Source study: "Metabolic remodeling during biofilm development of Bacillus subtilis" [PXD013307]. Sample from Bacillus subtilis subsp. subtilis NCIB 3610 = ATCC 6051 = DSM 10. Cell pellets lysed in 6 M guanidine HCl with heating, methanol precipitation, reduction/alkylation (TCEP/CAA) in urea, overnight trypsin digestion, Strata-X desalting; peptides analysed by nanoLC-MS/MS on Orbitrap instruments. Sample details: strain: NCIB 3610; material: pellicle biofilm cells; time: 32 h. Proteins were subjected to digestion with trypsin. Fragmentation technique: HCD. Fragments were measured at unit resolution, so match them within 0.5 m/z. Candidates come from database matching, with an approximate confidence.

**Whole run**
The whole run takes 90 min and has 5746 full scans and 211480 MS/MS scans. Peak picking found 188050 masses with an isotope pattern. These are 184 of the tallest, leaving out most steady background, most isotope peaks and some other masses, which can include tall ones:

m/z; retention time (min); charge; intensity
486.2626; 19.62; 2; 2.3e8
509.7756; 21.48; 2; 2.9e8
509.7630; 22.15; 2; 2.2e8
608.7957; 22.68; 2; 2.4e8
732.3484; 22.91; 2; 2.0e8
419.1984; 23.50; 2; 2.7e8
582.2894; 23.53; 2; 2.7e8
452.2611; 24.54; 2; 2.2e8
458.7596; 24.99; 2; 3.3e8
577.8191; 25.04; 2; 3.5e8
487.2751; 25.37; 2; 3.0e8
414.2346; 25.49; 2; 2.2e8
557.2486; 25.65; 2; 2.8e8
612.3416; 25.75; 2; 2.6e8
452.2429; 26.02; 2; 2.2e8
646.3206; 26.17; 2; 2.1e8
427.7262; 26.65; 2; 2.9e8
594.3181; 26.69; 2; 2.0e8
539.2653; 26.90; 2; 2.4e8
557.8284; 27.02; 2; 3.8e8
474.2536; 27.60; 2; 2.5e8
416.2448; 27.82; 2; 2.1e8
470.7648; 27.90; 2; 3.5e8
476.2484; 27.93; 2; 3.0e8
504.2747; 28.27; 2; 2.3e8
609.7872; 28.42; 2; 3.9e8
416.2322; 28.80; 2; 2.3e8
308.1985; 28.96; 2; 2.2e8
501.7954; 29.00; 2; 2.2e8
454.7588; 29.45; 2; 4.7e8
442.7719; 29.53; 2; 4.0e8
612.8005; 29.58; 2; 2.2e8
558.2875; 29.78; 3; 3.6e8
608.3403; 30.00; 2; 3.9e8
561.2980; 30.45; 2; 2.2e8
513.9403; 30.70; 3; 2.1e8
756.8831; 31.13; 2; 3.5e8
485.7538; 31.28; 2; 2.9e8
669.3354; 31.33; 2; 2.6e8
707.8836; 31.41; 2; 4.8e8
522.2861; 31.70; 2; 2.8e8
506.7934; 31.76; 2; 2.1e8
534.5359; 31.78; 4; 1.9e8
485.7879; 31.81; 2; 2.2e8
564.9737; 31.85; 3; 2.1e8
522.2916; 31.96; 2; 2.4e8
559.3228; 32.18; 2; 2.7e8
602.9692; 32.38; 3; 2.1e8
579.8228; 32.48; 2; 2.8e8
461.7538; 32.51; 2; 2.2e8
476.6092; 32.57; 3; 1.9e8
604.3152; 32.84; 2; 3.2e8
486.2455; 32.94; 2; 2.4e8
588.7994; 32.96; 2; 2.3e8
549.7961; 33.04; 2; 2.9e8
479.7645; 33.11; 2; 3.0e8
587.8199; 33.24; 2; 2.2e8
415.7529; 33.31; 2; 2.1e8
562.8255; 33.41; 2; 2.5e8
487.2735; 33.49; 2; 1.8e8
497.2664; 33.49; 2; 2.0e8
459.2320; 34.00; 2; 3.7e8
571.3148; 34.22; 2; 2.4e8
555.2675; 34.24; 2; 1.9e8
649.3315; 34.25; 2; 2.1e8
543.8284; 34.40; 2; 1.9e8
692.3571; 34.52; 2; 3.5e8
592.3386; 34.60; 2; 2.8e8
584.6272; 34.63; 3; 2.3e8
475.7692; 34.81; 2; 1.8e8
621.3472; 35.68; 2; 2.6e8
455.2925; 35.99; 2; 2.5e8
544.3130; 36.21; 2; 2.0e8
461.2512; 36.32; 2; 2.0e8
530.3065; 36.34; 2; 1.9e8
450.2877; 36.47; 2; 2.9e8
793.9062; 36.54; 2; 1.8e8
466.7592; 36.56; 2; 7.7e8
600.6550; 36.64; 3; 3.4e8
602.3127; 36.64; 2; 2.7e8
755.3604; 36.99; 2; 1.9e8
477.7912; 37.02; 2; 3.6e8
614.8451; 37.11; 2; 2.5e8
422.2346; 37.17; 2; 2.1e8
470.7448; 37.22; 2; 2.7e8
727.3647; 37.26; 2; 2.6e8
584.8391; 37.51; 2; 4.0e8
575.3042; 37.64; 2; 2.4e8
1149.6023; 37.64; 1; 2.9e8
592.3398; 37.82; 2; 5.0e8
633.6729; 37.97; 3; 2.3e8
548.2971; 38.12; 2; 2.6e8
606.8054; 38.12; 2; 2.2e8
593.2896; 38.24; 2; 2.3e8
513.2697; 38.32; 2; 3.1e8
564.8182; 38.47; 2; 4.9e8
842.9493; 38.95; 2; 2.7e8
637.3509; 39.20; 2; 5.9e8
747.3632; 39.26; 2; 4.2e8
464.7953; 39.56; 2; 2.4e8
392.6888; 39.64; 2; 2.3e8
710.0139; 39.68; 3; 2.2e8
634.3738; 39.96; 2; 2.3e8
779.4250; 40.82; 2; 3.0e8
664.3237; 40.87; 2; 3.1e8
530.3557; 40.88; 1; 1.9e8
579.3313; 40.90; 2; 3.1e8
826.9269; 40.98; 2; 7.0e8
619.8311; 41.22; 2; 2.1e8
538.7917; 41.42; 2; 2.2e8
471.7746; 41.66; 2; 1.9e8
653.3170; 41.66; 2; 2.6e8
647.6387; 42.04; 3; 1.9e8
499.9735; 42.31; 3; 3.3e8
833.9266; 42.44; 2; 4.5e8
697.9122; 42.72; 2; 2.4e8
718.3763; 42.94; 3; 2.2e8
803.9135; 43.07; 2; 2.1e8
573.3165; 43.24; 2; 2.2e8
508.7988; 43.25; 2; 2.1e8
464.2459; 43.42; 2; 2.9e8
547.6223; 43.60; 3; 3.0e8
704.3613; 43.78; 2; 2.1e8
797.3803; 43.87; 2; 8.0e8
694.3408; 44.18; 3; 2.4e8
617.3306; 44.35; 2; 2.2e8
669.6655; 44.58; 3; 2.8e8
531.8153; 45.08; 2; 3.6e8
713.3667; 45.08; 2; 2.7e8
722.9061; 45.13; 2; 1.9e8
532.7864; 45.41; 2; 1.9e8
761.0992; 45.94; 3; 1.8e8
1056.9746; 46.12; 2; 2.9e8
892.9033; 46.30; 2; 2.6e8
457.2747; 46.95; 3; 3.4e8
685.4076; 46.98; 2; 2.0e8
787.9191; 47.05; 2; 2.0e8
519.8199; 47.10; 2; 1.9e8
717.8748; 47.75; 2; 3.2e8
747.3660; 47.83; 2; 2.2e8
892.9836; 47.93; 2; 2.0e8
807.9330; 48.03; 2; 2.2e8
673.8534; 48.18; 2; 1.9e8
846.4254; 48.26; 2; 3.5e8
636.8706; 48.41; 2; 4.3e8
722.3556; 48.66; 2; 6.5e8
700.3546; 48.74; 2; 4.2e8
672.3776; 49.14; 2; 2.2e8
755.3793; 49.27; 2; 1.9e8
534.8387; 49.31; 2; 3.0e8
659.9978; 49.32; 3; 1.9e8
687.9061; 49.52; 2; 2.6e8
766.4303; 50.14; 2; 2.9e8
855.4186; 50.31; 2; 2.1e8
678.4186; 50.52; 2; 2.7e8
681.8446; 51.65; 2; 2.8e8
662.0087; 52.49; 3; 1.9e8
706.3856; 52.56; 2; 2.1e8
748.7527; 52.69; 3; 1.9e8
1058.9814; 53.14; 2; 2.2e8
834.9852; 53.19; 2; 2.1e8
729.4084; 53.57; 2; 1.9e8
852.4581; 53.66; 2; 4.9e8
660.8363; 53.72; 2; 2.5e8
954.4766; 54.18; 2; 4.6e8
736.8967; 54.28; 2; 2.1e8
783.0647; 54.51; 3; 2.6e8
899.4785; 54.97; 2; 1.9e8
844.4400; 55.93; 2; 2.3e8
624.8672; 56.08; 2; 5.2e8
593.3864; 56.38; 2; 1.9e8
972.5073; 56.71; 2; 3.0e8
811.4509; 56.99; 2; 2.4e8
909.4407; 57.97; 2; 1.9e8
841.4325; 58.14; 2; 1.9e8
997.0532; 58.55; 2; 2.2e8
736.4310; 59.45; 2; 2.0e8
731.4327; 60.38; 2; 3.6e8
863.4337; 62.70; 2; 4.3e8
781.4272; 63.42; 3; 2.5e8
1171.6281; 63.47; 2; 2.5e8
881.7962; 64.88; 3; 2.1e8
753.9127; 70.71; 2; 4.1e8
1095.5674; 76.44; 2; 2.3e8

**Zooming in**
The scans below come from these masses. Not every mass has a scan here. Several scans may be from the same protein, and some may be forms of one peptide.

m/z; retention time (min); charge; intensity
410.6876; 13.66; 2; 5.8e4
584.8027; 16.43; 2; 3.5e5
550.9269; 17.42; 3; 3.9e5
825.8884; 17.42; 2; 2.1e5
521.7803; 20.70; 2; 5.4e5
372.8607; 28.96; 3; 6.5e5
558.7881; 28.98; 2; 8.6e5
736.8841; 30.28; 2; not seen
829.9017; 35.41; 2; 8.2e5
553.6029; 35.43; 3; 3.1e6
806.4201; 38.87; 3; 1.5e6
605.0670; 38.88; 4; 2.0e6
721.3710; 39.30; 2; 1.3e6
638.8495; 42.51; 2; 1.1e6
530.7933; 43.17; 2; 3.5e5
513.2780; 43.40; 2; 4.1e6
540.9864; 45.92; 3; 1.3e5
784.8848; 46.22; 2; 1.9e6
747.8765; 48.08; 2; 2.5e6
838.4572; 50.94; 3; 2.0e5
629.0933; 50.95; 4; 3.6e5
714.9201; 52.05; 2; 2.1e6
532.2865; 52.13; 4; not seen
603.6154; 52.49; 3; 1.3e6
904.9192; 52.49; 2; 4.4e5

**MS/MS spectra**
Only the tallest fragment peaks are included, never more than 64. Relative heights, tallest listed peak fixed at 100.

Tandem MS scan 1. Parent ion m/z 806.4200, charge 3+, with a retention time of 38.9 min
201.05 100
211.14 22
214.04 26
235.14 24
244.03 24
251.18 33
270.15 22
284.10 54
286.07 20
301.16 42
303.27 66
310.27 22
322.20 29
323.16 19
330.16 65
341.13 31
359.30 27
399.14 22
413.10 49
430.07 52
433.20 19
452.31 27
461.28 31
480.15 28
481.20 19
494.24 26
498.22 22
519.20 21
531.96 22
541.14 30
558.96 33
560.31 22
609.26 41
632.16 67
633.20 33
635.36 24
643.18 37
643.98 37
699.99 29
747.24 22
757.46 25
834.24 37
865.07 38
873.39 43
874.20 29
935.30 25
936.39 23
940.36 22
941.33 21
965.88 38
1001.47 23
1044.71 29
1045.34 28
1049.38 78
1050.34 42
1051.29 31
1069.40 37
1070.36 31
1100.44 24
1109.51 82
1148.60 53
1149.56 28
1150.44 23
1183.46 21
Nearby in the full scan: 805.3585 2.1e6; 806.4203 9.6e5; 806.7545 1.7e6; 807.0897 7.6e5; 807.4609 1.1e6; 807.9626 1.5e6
Assignment: TVESAALHPLIHVNTSDLSEQR
Estimated probability: 0.99
Competing matches: none found
Source protein: Polyketide synthase PksN (pksN, O31782)
Ion assignments:
201.05,b2
286.07,y2-NH3
303.27,y2
330.16,b3
399.14,b4-H2O
519.20,y4
541.14,b6-H2O
632.16,y5
633.20,y5 iso1
635.36,b12++
643.18,y11++
699.99,y12++
747.24,y6
834.24,y7
873.39,y15++
935.30,y8
965.88,y17++
1001.47,b10-H2O or y18++
1044.71,y19++
1049.38,y9
1050.34,y9 iso1
1109.51,y20++
1148.60,y10
1149.56,y10 iso1

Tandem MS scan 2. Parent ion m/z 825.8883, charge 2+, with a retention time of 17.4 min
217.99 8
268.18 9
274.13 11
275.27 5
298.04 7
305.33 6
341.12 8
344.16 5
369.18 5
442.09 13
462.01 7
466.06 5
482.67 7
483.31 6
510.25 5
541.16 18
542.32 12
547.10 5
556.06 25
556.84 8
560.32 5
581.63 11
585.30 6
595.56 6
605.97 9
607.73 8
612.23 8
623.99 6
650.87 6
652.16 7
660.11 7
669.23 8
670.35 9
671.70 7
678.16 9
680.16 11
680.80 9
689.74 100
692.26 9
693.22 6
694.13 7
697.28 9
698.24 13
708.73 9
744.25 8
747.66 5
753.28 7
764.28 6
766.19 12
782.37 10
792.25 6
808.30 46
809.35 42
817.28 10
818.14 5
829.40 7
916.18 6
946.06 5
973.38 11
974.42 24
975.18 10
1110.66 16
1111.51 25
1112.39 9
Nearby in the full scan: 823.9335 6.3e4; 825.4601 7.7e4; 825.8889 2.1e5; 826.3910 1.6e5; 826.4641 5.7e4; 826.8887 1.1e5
Assignment: TGDPAVHGSHC[+57.0215]GLGSAK
Estimated probability: 0.99
Competing matches: none found
Source protein: Polyketide synthase PksN (pksN, O31782)
Ion assignments:
217.99,y2
274.13,b3
344.16,y4-H2O
442.09,b5
541.16,b6
678.16,b7
689.74,y14++
692.26,y7
829.40,y8
973.38,y10

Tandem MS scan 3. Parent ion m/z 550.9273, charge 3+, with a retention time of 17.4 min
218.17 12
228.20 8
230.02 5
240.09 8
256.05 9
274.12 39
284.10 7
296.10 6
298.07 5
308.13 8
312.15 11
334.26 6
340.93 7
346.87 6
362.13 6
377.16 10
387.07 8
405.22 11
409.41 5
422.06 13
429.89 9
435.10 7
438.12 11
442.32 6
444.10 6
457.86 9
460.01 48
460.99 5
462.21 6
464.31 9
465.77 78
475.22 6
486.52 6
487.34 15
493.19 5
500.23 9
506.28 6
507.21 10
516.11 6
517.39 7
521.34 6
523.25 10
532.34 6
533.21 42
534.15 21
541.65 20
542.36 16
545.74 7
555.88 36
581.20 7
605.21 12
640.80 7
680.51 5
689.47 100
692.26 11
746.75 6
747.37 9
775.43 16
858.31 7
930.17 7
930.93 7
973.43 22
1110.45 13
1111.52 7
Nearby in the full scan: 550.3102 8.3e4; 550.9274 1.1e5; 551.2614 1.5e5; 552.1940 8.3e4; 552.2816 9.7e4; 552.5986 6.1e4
Same neutral mass as scan 2, in a different charge state and at about the same time. Shared peaks include scan 2's b3, b5, y2, y7, y10 and y14++.
Assignment: TGDPAVHGSHC[+57.0215]GLGSAK
Estimated probability: 0.99
Competing matches: none found
Source protein: Polyketide synthase PksN (pksN, O31782)
Ion assignments:
218.17,y2
256.05,b3-H2O
274.12,b3
346.87,y7++
362.13,y4
442.32,b5
460.01,y14+++
475.22,y5
487.34,y10++
523.25,b6-H2O
532.34,y6
555.88,y11++
605.21,y12++
640.80,y13++
689.47,y14++
692.26,y7
775.43,y16++
973.43,y10
1110.45,y11
1111.52,y11 iso1

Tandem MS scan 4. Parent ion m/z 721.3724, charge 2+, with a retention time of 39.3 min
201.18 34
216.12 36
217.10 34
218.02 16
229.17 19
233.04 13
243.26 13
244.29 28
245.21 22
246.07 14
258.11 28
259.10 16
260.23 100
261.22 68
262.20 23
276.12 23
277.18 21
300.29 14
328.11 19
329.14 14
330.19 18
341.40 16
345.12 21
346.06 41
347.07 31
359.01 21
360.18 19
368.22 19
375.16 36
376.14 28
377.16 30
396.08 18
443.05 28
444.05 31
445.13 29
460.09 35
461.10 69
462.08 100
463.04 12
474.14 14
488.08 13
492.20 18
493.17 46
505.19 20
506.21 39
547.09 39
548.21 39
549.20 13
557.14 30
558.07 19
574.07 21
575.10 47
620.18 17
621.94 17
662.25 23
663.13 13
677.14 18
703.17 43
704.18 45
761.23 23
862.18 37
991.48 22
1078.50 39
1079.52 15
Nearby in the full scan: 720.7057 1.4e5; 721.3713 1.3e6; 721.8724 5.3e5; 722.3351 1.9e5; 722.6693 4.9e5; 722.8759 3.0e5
Assignment: SLYSETVNPYIR
Estimated probability: 0.90
Competing matches: none found
Source protein: Polyketide synthase PksN (pksN, O31782)
Ion assignments:
201.18,b2
346.06,b3-H2O
548.21,y4
549.20,y4 iso1
662.25,y5
663.13,y5 iso1
761.23,y6
862.18,y7
991.48,y8 or b9
1078.50,y9
1079.52,y9 iso1

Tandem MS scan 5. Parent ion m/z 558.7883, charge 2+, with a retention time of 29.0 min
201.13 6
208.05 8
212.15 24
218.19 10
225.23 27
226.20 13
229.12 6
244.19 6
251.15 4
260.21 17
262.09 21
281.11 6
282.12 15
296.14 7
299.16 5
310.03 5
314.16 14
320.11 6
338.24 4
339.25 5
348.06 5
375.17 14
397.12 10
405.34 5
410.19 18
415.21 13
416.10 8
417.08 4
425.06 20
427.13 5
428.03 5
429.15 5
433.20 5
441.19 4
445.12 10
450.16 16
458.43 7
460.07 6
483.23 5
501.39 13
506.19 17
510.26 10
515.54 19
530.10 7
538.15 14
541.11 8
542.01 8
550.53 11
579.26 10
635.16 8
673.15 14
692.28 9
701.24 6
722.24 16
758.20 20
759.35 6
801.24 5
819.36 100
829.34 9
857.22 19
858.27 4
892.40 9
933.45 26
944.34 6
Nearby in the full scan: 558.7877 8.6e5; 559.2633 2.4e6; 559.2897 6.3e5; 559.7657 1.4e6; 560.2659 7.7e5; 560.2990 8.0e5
Assignment: DGDHIYGVIK
Estimated probability: 0.99
Competing matches: none found
Source protein: Polyketide synthase PksN (pksN, O31782) (or a close relative)
Ion assignments:
260.21,y2
397.12,a4
415.21,y7++
425.06,b4
501.39,y9++
538.15,b5
579.26,y5
692.28,y6
701.24,b6
758.20,b7
759.35,b7 iso1
829.34,y7
857.22,b8
858.27,b8 iso1

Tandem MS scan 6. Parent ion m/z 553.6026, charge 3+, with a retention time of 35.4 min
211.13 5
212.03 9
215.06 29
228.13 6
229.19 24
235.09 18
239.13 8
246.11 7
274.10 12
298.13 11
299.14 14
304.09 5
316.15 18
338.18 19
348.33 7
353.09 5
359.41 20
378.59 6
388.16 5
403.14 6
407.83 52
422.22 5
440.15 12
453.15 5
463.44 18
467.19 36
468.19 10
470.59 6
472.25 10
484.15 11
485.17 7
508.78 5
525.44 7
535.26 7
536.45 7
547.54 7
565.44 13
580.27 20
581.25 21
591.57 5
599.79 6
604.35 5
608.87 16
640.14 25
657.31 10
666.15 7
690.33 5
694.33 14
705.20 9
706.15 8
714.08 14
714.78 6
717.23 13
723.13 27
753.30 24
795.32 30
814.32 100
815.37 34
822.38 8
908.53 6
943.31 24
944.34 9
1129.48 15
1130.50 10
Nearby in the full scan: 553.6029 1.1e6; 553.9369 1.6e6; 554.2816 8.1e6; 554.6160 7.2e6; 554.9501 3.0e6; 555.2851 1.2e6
Assignment: TLNNSWEPHIYER
Estimated probability: 0.99
Competing matches: none found
Source protein: Polyketide synthase PksN (pksN, O31782)
Ion assignments:
215.06,b2
304.09,y2
359.41,y5++
407.83,y6++
467.19,y3
468.19,y3 iso1
547.54,precursor-H2O+++
565.44,y8++
580.27,y4
599.79,y9-H2O++
608.87,y9++
717.23,y5
723.13,y11++
814.32,y6
815.37,y6 iso1
943.31,y7
944.34,y7 iso1
1129.48,y8
1130.50,y8 iso1

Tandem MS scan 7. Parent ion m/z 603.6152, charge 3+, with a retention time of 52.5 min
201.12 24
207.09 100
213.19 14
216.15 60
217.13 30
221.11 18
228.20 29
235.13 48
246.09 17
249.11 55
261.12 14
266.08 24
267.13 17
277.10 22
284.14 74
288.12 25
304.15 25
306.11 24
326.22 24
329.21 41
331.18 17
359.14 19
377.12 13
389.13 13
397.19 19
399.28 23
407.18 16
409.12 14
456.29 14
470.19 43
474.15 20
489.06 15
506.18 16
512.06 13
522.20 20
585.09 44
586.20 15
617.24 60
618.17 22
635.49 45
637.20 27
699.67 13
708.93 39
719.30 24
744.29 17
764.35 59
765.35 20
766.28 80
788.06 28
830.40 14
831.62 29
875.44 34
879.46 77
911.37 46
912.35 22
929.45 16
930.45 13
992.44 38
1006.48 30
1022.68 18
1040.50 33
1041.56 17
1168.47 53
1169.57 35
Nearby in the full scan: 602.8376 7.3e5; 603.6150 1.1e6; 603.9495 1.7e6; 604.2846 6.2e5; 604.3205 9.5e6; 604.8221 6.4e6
Assignment: FSSAFTGAEFFFADHK
Estimated probability: 0.99
Competing matches: none found
Source protein: Polyketide synthase PksN (pksN, O31782)
Ion assignments:
207.09,a2
235.13,b2
266.08,y2-H2O
284.14,y2
304.15,b3-H2O
399.28,y3
456.29,y7++
470.19,y4
522.20,b5-H2O
585.09,y10++
617.24,y5
618.17,y5 iso1
635.49,y11++
708.93,y12++
744.29,y13++
764.35,y6
765.35,y6 iso1
788.06,y14++
831.62,y15++ or b15++
911.37,y7
912.35,y7 iso1
1040.50,y8
1041.56,y8 iso1
1168.47,y10
1169.57,y10 iso1

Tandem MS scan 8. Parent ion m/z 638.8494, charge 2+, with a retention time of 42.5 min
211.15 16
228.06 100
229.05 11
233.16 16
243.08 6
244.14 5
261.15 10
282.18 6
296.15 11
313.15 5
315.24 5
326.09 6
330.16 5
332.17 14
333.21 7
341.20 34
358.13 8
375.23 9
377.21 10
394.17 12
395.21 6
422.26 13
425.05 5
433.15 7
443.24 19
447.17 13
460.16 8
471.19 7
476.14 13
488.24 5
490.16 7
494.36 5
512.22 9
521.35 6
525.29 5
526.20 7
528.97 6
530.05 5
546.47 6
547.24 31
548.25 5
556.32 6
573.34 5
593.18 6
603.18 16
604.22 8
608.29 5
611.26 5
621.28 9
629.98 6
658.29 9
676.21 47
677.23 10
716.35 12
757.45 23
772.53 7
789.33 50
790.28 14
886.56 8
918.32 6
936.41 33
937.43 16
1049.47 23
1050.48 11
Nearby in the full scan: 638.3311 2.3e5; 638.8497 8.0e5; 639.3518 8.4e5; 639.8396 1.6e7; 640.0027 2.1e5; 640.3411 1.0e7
Assignment: LNLFIEGGTNAK
Estimated probability: 0.99
Competing matches: none found
Source protein: Polyketide synthase PksN (pksN, O31782)
Ion assignments:
211.15,b2-NH3
228.06,b2
313.15,a3
332.17,y3
341.20,b3
433.15,y4
471.19,b4-NH3
488.24,b4
490.16,y5
525.29,y10++
547.24,y6
548.25,y6 iso1
573.34,a5
658.29,y7-H2O
676.21,y7
677.23,y7 iso1
789.33,y8
790.28,y8 iso1
918.32,y9-H2O
936.41,y9
937.43,y9 iso1
1049.47,y10
1050.48,y10 iso1

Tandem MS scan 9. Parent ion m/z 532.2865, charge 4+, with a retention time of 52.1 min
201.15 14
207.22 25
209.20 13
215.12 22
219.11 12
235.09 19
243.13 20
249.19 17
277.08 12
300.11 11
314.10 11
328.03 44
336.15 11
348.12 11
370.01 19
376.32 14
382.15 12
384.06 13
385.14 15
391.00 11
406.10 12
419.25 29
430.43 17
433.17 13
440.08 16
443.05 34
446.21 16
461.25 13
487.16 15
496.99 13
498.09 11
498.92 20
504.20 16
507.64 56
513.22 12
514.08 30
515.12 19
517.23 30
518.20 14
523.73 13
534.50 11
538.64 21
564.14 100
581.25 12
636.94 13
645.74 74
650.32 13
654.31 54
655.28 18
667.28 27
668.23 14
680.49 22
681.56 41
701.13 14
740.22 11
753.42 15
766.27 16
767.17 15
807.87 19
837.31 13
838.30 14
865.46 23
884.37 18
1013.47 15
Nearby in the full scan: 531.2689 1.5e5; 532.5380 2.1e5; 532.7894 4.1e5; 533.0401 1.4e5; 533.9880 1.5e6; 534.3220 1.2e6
Assignment: GKPVMPGVAYLEMVHAAVTR
Estimated probability: 0.99
Competing matches: none found
Source protein: Polyketide synthase PksN (pksN, O31782)
Ion assignments:
328.03,y6++
382.15,b4
419.25,b9++
443.05,y8++
446.21,y4
507.64,y9++
513.22,b5
517.23,y5
518.20,y5 iso1
564.14,y10++
645.74,y11++
650.32,b7-NH3
654.31,y6
655.28,y6 iso1
667.28,b7
668.23,b7 iso1
753.42,y7
766.27,b8
837.31,b9
884.37,y8
1013.47,y9

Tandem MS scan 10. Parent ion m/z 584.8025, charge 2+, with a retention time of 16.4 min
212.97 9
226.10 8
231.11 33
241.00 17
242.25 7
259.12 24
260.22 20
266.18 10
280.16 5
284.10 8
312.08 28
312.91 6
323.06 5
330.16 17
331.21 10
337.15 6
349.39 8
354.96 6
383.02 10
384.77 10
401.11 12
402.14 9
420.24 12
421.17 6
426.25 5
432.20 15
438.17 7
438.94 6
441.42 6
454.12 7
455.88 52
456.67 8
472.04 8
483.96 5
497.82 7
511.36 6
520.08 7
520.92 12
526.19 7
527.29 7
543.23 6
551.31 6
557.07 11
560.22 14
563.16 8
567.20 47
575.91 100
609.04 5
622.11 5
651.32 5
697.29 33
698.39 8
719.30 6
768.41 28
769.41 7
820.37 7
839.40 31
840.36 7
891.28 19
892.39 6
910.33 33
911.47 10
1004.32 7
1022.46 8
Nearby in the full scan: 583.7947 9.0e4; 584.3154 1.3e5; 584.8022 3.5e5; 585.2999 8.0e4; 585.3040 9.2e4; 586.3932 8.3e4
Assignment: EEAAAHQTALK
Estimated probability: 0.99
Competing matches: none found
Source protein: Polyketide synthase PksN (pksN, O31782)
Ion assignments:
231.11,a2
241.00,b2-H2O
259.12,b2
312.08,b3-H2O
330.16,b3
349.39,y6++
383.02,b4-H2O
384.77,y7++
401.11,b4
420.24,y8++
432.20,y4
454.12,b5-H2O
455.88,y9++
472.04,b5
543.23,y5-NH3
560.22,y5
575.91,precursor-H2O++
609.04,b6
697.29,y6
698.39,y6 iso1
719.30,b7-H2O
768.41,y7
769.41,y7 iso1
820.37,b8-H2O
839.40,y8
840.36,y8 iso1
891.28,b9-H2O
910.33,y9
911.47,y9 iso1
1004.32,b10-H2O
1022.46,b10

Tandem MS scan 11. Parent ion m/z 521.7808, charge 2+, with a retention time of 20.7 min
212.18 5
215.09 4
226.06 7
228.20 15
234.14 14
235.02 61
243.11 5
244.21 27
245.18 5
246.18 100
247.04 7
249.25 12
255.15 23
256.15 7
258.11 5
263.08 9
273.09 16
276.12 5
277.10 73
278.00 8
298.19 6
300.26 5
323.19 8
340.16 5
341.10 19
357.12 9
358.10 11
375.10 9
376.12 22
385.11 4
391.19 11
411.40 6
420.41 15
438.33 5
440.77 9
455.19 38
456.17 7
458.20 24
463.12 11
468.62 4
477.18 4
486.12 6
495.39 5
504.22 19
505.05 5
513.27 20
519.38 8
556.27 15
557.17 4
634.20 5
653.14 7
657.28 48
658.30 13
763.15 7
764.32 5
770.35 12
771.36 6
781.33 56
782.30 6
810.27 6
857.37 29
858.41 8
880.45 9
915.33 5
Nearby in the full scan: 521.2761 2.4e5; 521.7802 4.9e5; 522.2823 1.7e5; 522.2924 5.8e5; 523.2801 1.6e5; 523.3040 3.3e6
Assignment: ANSLTTPNPK
Estimated probability: 0.99
Competing matches: none found
Source protein: Polyketide synthase PksN (pksN, O31782)
Ion assignments:
226.06,y2-H2O
244.21,y2
255.15,b3-H2O
273.09,b3
340.16,y3-H2O
341.10,y3-NH3
358.10,y3
455.19,y4
456.17,y4 iso1
556.27,y5
557.17,y5 iso1
657.28,y6
658.30,y6 iso1
770.35,y7
781.33,b8-H2O
857.37,y8
858.41,y8 iso1

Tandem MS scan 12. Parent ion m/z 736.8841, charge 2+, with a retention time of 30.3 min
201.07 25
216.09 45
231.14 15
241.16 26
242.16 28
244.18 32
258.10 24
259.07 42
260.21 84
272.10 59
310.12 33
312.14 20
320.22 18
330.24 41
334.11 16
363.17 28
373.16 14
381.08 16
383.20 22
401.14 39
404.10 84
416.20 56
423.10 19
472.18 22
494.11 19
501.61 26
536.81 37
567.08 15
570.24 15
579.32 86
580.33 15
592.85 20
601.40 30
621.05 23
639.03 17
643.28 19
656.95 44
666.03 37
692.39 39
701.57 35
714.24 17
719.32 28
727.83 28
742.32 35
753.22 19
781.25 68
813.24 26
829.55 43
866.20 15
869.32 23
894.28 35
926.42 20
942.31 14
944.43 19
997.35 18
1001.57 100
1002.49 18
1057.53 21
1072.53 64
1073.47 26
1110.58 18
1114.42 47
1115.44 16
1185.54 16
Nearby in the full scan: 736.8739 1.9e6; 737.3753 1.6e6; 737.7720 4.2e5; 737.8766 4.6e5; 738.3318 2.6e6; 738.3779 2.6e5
Against scan 5, this peptide measures about 356.19 Da heavier. The peaks in common include scan 5's y2, y5, y6 and y7. Moved by the same mass: scan 5's b4 to 781.25 (b7 here), b5 to 894.28 (b8 here), b6 to 1057.53 (b9 here), b7 to 1114.42 (b10 here).
Assignment: AERDGDHIYGVIK
Estimated probability: 0.90
Competing matches: none found
Source protein: Polyketide synthase PksN (pksN, O31782)
Ion assignments:
201.07,b2
242.16,y2-H2O
260.21,y2
416.20,y4
472.18,b4
579.32,y5
580.33,y5 iso1
692.39,y6
701.57,y12++
727.83,precursor-H2O++
781.25,b7
829.55,y7
894.28,b8
926.42,y8-H2O
944.43,y8
1001.57,y9
1002.49,y9 iso1
1057.53,b9
1114.42,b10
1115.44,b10 iso1
1185.54,a11

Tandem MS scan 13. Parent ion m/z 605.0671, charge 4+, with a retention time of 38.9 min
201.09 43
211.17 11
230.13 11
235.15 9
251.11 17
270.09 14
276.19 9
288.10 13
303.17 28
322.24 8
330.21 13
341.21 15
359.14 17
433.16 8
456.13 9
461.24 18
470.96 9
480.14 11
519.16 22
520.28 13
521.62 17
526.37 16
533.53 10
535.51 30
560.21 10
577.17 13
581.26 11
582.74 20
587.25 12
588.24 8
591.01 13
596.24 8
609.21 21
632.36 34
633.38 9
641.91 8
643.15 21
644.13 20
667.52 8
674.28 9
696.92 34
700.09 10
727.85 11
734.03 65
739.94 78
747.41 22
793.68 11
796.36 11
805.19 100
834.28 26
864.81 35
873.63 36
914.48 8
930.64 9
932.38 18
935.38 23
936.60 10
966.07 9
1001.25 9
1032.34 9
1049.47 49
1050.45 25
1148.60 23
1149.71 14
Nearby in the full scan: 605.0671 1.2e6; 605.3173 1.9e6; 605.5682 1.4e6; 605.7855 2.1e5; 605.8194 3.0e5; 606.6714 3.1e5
Same neutral mass as scan 1, in a different charge state and at about the same time. Recurring here: that scan's y6, y7, y8, y9, y10, y11++, y12++ and y15++.
Assignment: TVESAALHPLIHVNTSDLSEQR
Estimated probability: 0.99
Competing matches: none found
Source protein: Polyketide synthase PksN (pksN, O31782)
Ion assignments:
201.09,b2
303.17,y2
330.21,b3
519.16,y4
596.24,b17+++
632.36,y5
633.38,y5 iso1
643.15,y11++
696.92,y19+++
700.09,y12++
739.94,y20+++
747.41,y6
805.19,y14++
834.28,y7
873.63,y15++
935.38,y8
1001.25,y18++
1049.47,y9
1050.45,y9 iso1
1148.60,y10
1149.71,y10 iso1

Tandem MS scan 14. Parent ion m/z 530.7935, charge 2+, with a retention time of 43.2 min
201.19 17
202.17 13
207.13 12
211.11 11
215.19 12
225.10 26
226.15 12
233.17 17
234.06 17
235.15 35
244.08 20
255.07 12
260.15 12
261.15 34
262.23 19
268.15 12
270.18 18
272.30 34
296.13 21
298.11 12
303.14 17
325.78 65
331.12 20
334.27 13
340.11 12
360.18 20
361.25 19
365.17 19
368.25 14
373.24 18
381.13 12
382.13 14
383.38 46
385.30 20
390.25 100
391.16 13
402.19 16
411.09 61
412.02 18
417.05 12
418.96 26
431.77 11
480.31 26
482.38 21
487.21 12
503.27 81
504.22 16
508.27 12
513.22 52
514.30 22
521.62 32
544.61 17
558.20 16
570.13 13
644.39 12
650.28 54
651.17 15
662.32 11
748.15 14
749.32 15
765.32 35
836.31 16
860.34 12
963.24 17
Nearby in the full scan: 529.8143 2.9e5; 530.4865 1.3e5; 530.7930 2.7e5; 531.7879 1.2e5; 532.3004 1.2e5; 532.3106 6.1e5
Assignment: [-17.0265]-QLADFISKR
Estimated probability: 0.99
Competing matches: none found
Source protein: Polyketide synthase PksN (pksN, O31782)
Ion assignments:
207.13,b2-H2O
225.10,b2
268.15,a3
296.13,b3
303.14,y2
325.78,y5++
383.38,y6++
390.25,y3
391.16,y3 iso1
411.09,b4
412.02,b4 iso1
503.27,y4
504.22,y4 iso1
521.62,precursor-H2O++
558.20,b5
650.28,y5
651.17,y5 iso1
765.32,y6
836.31,y7

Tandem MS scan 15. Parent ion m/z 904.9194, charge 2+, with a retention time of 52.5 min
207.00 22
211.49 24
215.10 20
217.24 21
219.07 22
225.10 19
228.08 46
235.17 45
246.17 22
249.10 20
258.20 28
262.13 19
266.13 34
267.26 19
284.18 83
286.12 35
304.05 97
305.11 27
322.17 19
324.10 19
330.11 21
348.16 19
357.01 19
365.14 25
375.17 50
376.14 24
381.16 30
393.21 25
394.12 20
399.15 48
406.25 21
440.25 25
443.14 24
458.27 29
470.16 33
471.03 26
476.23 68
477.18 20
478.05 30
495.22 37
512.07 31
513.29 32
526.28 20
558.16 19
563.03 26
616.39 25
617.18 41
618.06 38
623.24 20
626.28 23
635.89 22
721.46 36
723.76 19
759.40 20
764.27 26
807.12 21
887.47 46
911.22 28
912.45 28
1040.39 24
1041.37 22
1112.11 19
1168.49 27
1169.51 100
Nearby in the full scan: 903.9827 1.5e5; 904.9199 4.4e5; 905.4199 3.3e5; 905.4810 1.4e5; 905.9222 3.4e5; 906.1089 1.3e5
The same neutral mass as scan 7, at another charge and at about the same time. Recurring here: scan 7's y2, y3, y4, y5, y6, y7, y8 and y10.
Assignment: FSSAFTGAEFFFADHK
Estimated probability: 0.99
Competing matches: none found
Source protein: Polyketide synthase PksN (pksN, O31782)
Ion assignments:
207.00,a2
235.17,b2
266.13,y2-H2O
284.18,y2
304.05,b3-H2O
322.17,b3
365.14,a4
375.17,b4-H2O
381.16,y3-H2O
393.21,b4
399.15,y3
470.16,y4
617.18,y5
623.24,b6-H2O
764.27,y6
911.22,y7
1040.39,y8
1168.49,y10

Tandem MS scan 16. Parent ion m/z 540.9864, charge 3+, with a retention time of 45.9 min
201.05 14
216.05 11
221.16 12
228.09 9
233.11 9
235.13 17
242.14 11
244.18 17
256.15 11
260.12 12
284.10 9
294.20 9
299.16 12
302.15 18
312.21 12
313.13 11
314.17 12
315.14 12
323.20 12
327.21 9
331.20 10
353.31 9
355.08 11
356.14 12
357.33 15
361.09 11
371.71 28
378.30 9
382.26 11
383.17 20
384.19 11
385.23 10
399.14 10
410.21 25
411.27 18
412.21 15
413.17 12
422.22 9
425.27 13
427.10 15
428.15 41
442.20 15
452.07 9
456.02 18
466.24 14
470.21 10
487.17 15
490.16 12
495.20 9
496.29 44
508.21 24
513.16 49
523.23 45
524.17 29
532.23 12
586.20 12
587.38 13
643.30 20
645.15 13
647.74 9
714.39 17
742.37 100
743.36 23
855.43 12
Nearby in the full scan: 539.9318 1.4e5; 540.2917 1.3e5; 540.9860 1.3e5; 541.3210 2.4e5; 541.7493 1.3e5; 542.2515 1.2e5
Assignment: TNIGHLSLAAGVAGVIK
Estimated probability: 0.90
Competing matches: none found
Source protein: Polyketide synthase PksN (pksN, O31782)
Ion assignments:
216.05,b2
260.12,y2
487.17,y5
523.23,b5
586.20,y6
643.30,y7
714.39,y8

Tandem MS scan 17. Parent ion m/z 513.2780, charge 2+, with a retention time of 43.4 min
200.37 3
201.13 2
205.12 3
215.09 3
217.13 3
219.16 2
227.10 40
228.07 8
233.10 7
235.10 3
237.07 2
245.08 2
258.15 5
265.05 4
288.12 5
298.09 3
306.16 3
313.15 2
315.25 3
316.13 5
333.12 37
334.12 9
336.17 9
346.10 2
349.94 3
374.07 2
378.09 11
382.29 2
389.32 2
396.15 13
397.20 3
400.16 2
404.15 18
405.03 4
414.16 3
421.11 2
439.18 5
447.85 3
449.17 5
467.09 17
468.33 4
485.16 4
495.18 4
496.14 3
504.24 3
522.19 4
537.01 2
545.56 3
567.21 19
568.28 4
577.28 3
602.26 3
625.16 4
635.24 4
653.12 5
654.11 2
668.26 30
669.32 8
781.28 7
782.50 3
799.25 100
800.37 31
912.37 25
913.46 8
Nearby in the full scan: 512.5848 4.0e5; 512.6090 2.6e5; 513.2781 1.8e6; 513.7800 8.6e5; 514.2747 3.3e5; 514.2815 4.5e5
Assignment: LLMTYAWK
Estimated probability: 0.99
Competing matches: none found
Source protein: Polyketide synthase PksN (pksN, O31782)
Ion assignments:
227.10,b2
316.13,y2-NH3
333.12,y2
404.15,y3
405.03,y3 iso1
567.21,y4
568.28,y4 iso1
668.26,y5
669.32,y5 iso1
781.28,y6-H2O
799.25,y6
800.37,y6 iso1
912.37,y7
913.46,y7 iso1

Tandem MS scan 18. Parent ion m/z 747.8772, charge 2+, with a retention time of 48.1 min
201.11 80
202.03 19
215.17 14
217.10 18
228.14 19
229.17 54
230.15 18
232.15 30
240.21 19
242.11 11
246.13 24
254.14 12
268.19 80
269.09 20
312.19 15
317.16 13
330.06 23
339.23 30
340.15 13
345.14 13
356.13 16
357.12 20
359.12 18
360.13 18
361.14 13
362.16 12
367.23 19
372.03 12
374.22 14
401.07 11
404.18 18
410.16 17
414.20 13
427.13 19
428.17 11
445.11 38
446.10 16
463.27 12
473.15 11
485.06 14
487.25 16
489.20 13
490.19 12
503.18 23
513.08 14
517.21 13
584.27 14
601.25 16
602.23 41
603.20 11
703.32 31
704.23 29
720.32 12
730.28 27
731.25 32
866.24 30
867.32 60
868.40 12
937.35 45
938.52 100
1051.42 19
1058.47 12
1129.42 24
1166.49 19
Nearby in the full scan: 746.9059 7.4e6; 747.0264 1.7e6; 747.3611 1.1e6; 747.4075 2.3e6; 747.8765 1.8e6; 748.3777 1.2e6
Assignment: DLTDIAYTLQEGR
Estimated probability: 0.99
Competing matches: none found
Source protein: Polyketide synthase PksN (pksN, O31782)
Ion assignments:
201.11,a2
229.17,b2
232.15,y2
330.06,b3
361.14,y3
427.13,b4-H2O
445.11,b4
489.20,y4
584.27,y5-H2O
601.25,a6
602.23,y5
603.20,y5 iso1
703.32,y6
866.24,y7
937.35,y8

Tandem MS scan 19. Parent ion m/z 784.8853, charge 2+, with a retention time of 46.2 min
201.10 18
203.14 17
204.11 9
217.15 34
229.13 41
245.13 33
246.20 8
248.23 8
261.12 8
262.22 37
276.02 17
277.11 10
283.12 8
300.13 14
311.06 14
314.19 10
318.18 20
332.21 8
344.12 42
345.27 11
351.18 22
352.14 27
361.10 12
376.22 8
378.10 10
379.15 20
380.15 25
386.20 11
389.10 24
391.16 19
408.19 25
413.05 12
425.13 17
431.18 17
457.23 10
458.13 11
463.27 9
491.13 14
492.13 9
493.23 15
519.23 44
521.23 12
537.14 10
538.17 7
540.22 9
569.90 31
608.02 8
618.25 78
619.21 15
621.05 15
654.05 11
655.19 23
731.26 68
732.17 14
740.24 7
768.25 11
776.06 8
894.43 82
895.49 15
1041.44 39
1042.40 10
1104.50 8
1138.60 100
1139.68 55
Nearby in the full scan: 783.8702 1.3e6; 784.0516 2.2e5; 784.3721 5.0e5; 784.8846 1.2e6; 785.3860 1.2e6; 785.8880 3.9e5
Assignment: LDDSPFYIVQESR
Estimated probability: 0.99
Competing matches: none found
Source protein: Polyketide synthase PksN (pksN, O31782)
Ion assignments:
201.10,a2
229.13,b2
245.13,y2-NH3
262.22,y2
344.12,b3
391.16,y3
413.05,b4-H2O
431.18,b4
519.23,y4
521.23,y8++
569.90,y9++
618.25,y5
619.21,y5 iso1
731.26,y6
732.17,y6 iso1
776.06,precursor-H2O++
894.43,y7
895.49,y7 iso1
1041.44,y8
1042.40,y8 iso1
1138.60,y9
1139.68,y9 iso1

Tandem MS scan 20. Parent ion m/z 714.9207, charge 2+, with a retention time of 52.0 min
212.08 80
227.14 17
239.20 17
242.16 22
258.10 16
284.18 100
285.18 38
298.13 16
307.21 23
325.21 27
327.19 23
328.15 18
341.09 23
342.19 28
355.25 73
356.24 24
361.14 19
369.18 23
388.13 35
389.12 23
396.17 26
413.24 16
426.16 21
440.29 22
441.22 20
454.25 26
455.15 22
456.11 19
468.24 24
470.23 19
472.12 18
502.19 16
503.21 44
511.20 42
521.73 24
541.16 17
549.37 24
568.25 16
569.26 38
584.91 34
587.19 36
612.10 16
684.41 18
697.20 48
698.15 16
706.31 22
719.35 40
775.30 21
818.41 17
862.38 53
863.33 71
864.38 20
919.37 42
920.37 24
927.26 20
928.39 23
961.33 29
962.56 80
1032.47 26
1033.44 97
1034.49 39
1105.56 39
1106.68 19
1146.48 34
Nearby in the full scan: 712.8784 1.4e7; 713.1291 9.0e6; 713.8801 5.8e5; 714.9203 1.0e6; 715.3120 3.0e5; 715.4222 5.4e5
Assignment: LGIIAVSTGDLLEK
Estimated probability: 0.99
Competing matches: none found
Source protein: Polyketide synthase PksN (pksN, O31782)
Ion assignments:
258.10,y2-H2O
284.18,b3
369.18,a4
388.13,y7++
440.29,a5
468.24,b5
502.19,y4
549.37,b6-H2O
775.30,y7
862.38,y8
961.33,y9
1032.47,y10

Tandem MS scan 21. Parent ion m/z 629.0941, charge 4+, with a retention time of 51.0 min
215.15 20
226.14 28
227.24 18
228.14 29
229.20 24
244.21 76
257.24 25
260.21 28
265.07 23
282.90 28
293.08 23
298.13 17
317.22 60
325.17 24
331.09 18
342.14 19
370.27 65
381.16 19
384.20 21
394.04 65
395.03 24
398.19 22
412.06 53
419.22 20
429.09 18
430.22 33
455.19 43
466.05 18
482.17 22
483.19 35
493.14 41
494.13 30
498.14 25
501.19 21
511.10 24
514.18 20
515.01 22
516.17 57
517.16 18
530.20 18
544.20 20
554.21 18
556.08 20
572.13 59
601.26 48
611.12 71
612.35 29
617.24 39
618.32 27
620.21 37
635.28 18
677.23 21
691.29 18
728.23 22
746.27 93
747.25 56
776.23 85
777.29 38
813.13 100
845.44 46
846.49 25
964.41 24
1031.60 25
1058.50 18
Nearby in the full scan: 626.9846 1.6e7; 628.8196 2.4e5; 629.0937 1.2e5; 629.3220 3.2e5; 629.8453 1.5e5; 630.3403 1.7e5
Assignment: RAGISSFGIGGVNAHVVIEEYIPK
Estimated probability: 0.90
Competing matches: none found
Source protein: Polyketide synthase PksN (pksN, O31782)
Ion assignments:
226.14,y2-H2O
228.14,b2
244.21,y2
257.24,a3
381.16,b4-NH3
398.19,b4
544.20,a6
554.21,b6-H2O
572.13,b6
635.28,b14-H2O++
677.23,y19+++
691.29,a7
776.23,b8
777.29,b8 iso1
813.13,y15++
1058.50,y20++

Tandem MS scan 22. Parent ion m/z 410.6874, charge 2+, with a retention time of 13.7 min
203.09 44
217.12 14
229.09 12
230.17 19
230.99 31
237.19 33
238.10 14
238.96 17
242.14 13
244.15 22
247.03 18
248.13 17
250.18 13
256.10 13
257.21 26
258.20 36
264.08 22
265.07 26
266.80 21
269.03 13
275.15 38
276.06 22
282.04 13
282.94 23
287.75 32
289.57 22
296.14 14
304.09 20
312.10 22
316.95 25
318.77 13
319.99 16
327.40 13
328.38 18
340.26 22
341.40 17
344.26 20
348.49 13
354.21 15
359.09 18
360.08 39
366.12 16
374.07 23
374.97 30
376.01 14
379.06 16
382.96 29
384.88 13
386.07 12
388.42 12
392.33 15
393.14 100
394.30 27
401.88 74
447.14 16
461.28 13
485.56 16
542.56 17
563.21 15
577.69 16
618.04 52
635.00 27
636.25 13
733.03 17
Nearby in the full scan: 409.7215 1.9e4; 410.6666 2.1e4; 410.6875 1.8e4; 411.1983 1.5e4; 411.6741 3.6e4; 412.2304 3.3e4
Assignment: SDDEVQK
Estimated probability: 0.40
Competing matches: anything else (prob. 0.60)
Source protein: Polyketide synthase PksN (pksN, O31782), if the peptide is right
Ion assignments:
203.09,b2
275.15,y2
374.07,y3
401.88,precursor-H2O++
447.14,b4
618.04,y5

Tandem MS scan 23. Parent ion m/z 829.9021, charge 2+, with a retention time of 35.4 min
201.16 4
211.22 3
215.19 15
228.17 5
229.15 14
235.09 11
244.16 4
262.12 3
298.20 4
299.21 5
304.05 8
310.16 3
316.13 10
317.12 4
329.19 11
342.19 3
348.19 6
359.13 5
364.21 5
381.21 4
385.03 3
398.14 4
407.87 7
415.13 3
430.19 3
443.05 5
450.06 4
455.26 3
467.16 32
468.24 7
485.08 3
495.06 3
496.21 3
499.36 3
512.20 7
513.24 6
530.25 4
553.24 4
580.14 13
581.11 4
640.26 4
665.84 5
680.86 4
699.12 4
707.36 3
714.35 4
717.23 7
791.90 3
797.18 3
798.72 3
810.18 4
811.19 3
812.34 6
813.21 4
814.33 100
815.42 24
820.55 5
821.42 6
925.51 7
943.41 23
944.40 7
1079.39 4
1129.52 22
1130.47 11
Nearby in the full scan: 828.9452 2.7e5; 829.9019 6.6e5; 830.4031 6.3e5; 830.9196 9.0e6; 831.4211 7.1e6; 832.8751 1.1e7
The same neutral mass as scan 6, at another charge and at about the same time. Recurring here: scan 6's b2, y2, y3, y4, y5, y6, y7 and y8.
Assignment: TLNNSWEPHIYER
Estimated probability: 0.99
Competing matches: none found
Source protein: Polyketide synthase PksN (pksN, O31782)
Ion assignments:
215.19,b2
304.05,y2
329.19,b3
415.13,a4
443.05,b4
450.06,y3-NH3
467.16,y3
468.24,y3 iso1
512.20,b5-H2O
530.25,b5
580.14,y4
581.11,y4 iso1
717.23,y5
814.33,y6
815.42,y6 iso1
943.41,y7
944.40,y7 iso1
1079.39,b9
1129.52,y8
1130.47,y8 iso1

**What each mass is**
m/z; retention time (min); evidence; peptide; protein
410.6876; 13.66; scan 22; SDDEVQK (only a guess); pksN, if the peptide is right
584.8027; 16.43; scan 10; EEAAAHQTALK; pksN
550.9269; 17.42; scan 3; TGDPAVHGSHC[+57.0215]GLGSAK; pksN
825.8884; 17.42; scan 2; TGDPAVHGSHC[+57.0215]GLGSAK; pksN
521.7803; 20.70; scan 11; ANSLTTPNPK; pksN
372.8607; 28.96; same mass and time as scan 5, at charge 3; DGDHIYGVIK; pksN (or a close relative)
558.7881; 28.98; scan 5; DGDHIYGVIK; pksN (or a close relative)
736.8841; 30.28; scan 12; AERDGDHIYGVIK; pksN
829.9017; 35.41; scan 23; TLNNSWEPHIYER; pksN
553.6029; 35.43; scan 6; TLNNSWEPHIYER; pksN
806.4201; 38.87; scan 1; TVESAALHPLIHVNTSDLSEQR; pksN
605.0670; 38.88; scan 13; TVESAALHPLIHVNTSDLSEQR; pksN
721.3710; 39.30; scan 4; SLYSETVNPYIR; pksN
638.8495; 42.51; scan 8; LNLFIEGGTNAK; pksN
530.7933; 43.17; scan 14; [-17.0265]-QLADFISKR; pksN
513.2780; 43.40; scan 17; LLMTYAWK; pksN
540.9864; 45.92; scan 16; TNIGHLSLAAGVAGVIK; pksN
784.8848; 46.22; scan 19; LDDSPFYIVQESR; pksN
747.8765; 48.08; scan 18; DLTDIAYTLQEGR; pksN
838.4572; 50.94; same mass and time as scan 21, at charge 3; RAGISSFGIGGVNAHVVIEEYIPK; pksN
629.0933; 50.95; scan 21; RAGISSFGIGGVNAHVVIEEYIPK; pksN
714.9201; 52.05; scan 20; LGIIAVSTGDLLEK; pksN
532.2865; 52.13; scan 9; GKPVMPGVAYLEMVHAAVTR; pksN
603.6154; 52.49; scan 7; FSSAFTGAEFFFADHK; pksN
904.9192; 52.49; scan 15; FSSAFTGAEFFFADHK; pksN

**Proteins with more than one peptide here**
- Scans 1, 2, 3, 4, 5, 6, 7, 8, 9, 10, 11, 12, 13, 14, 15, 16, 17, 18, 19, 20, 21 and 23: 18 peptides of Polyketide synthase PksN (pksN, O31782). These scans cover residues 4167-4174, 4323-4335, 4345-4354, 4406-4439, 4452-4476, 4492-4515, 4550-4558, 4564-4576, 4583-4608, 4632-4644, 4688-4736 and 4739-4758 of its 5488 residues. 1 of the peptides could also come from a close relative. Scan 22 may belong here too.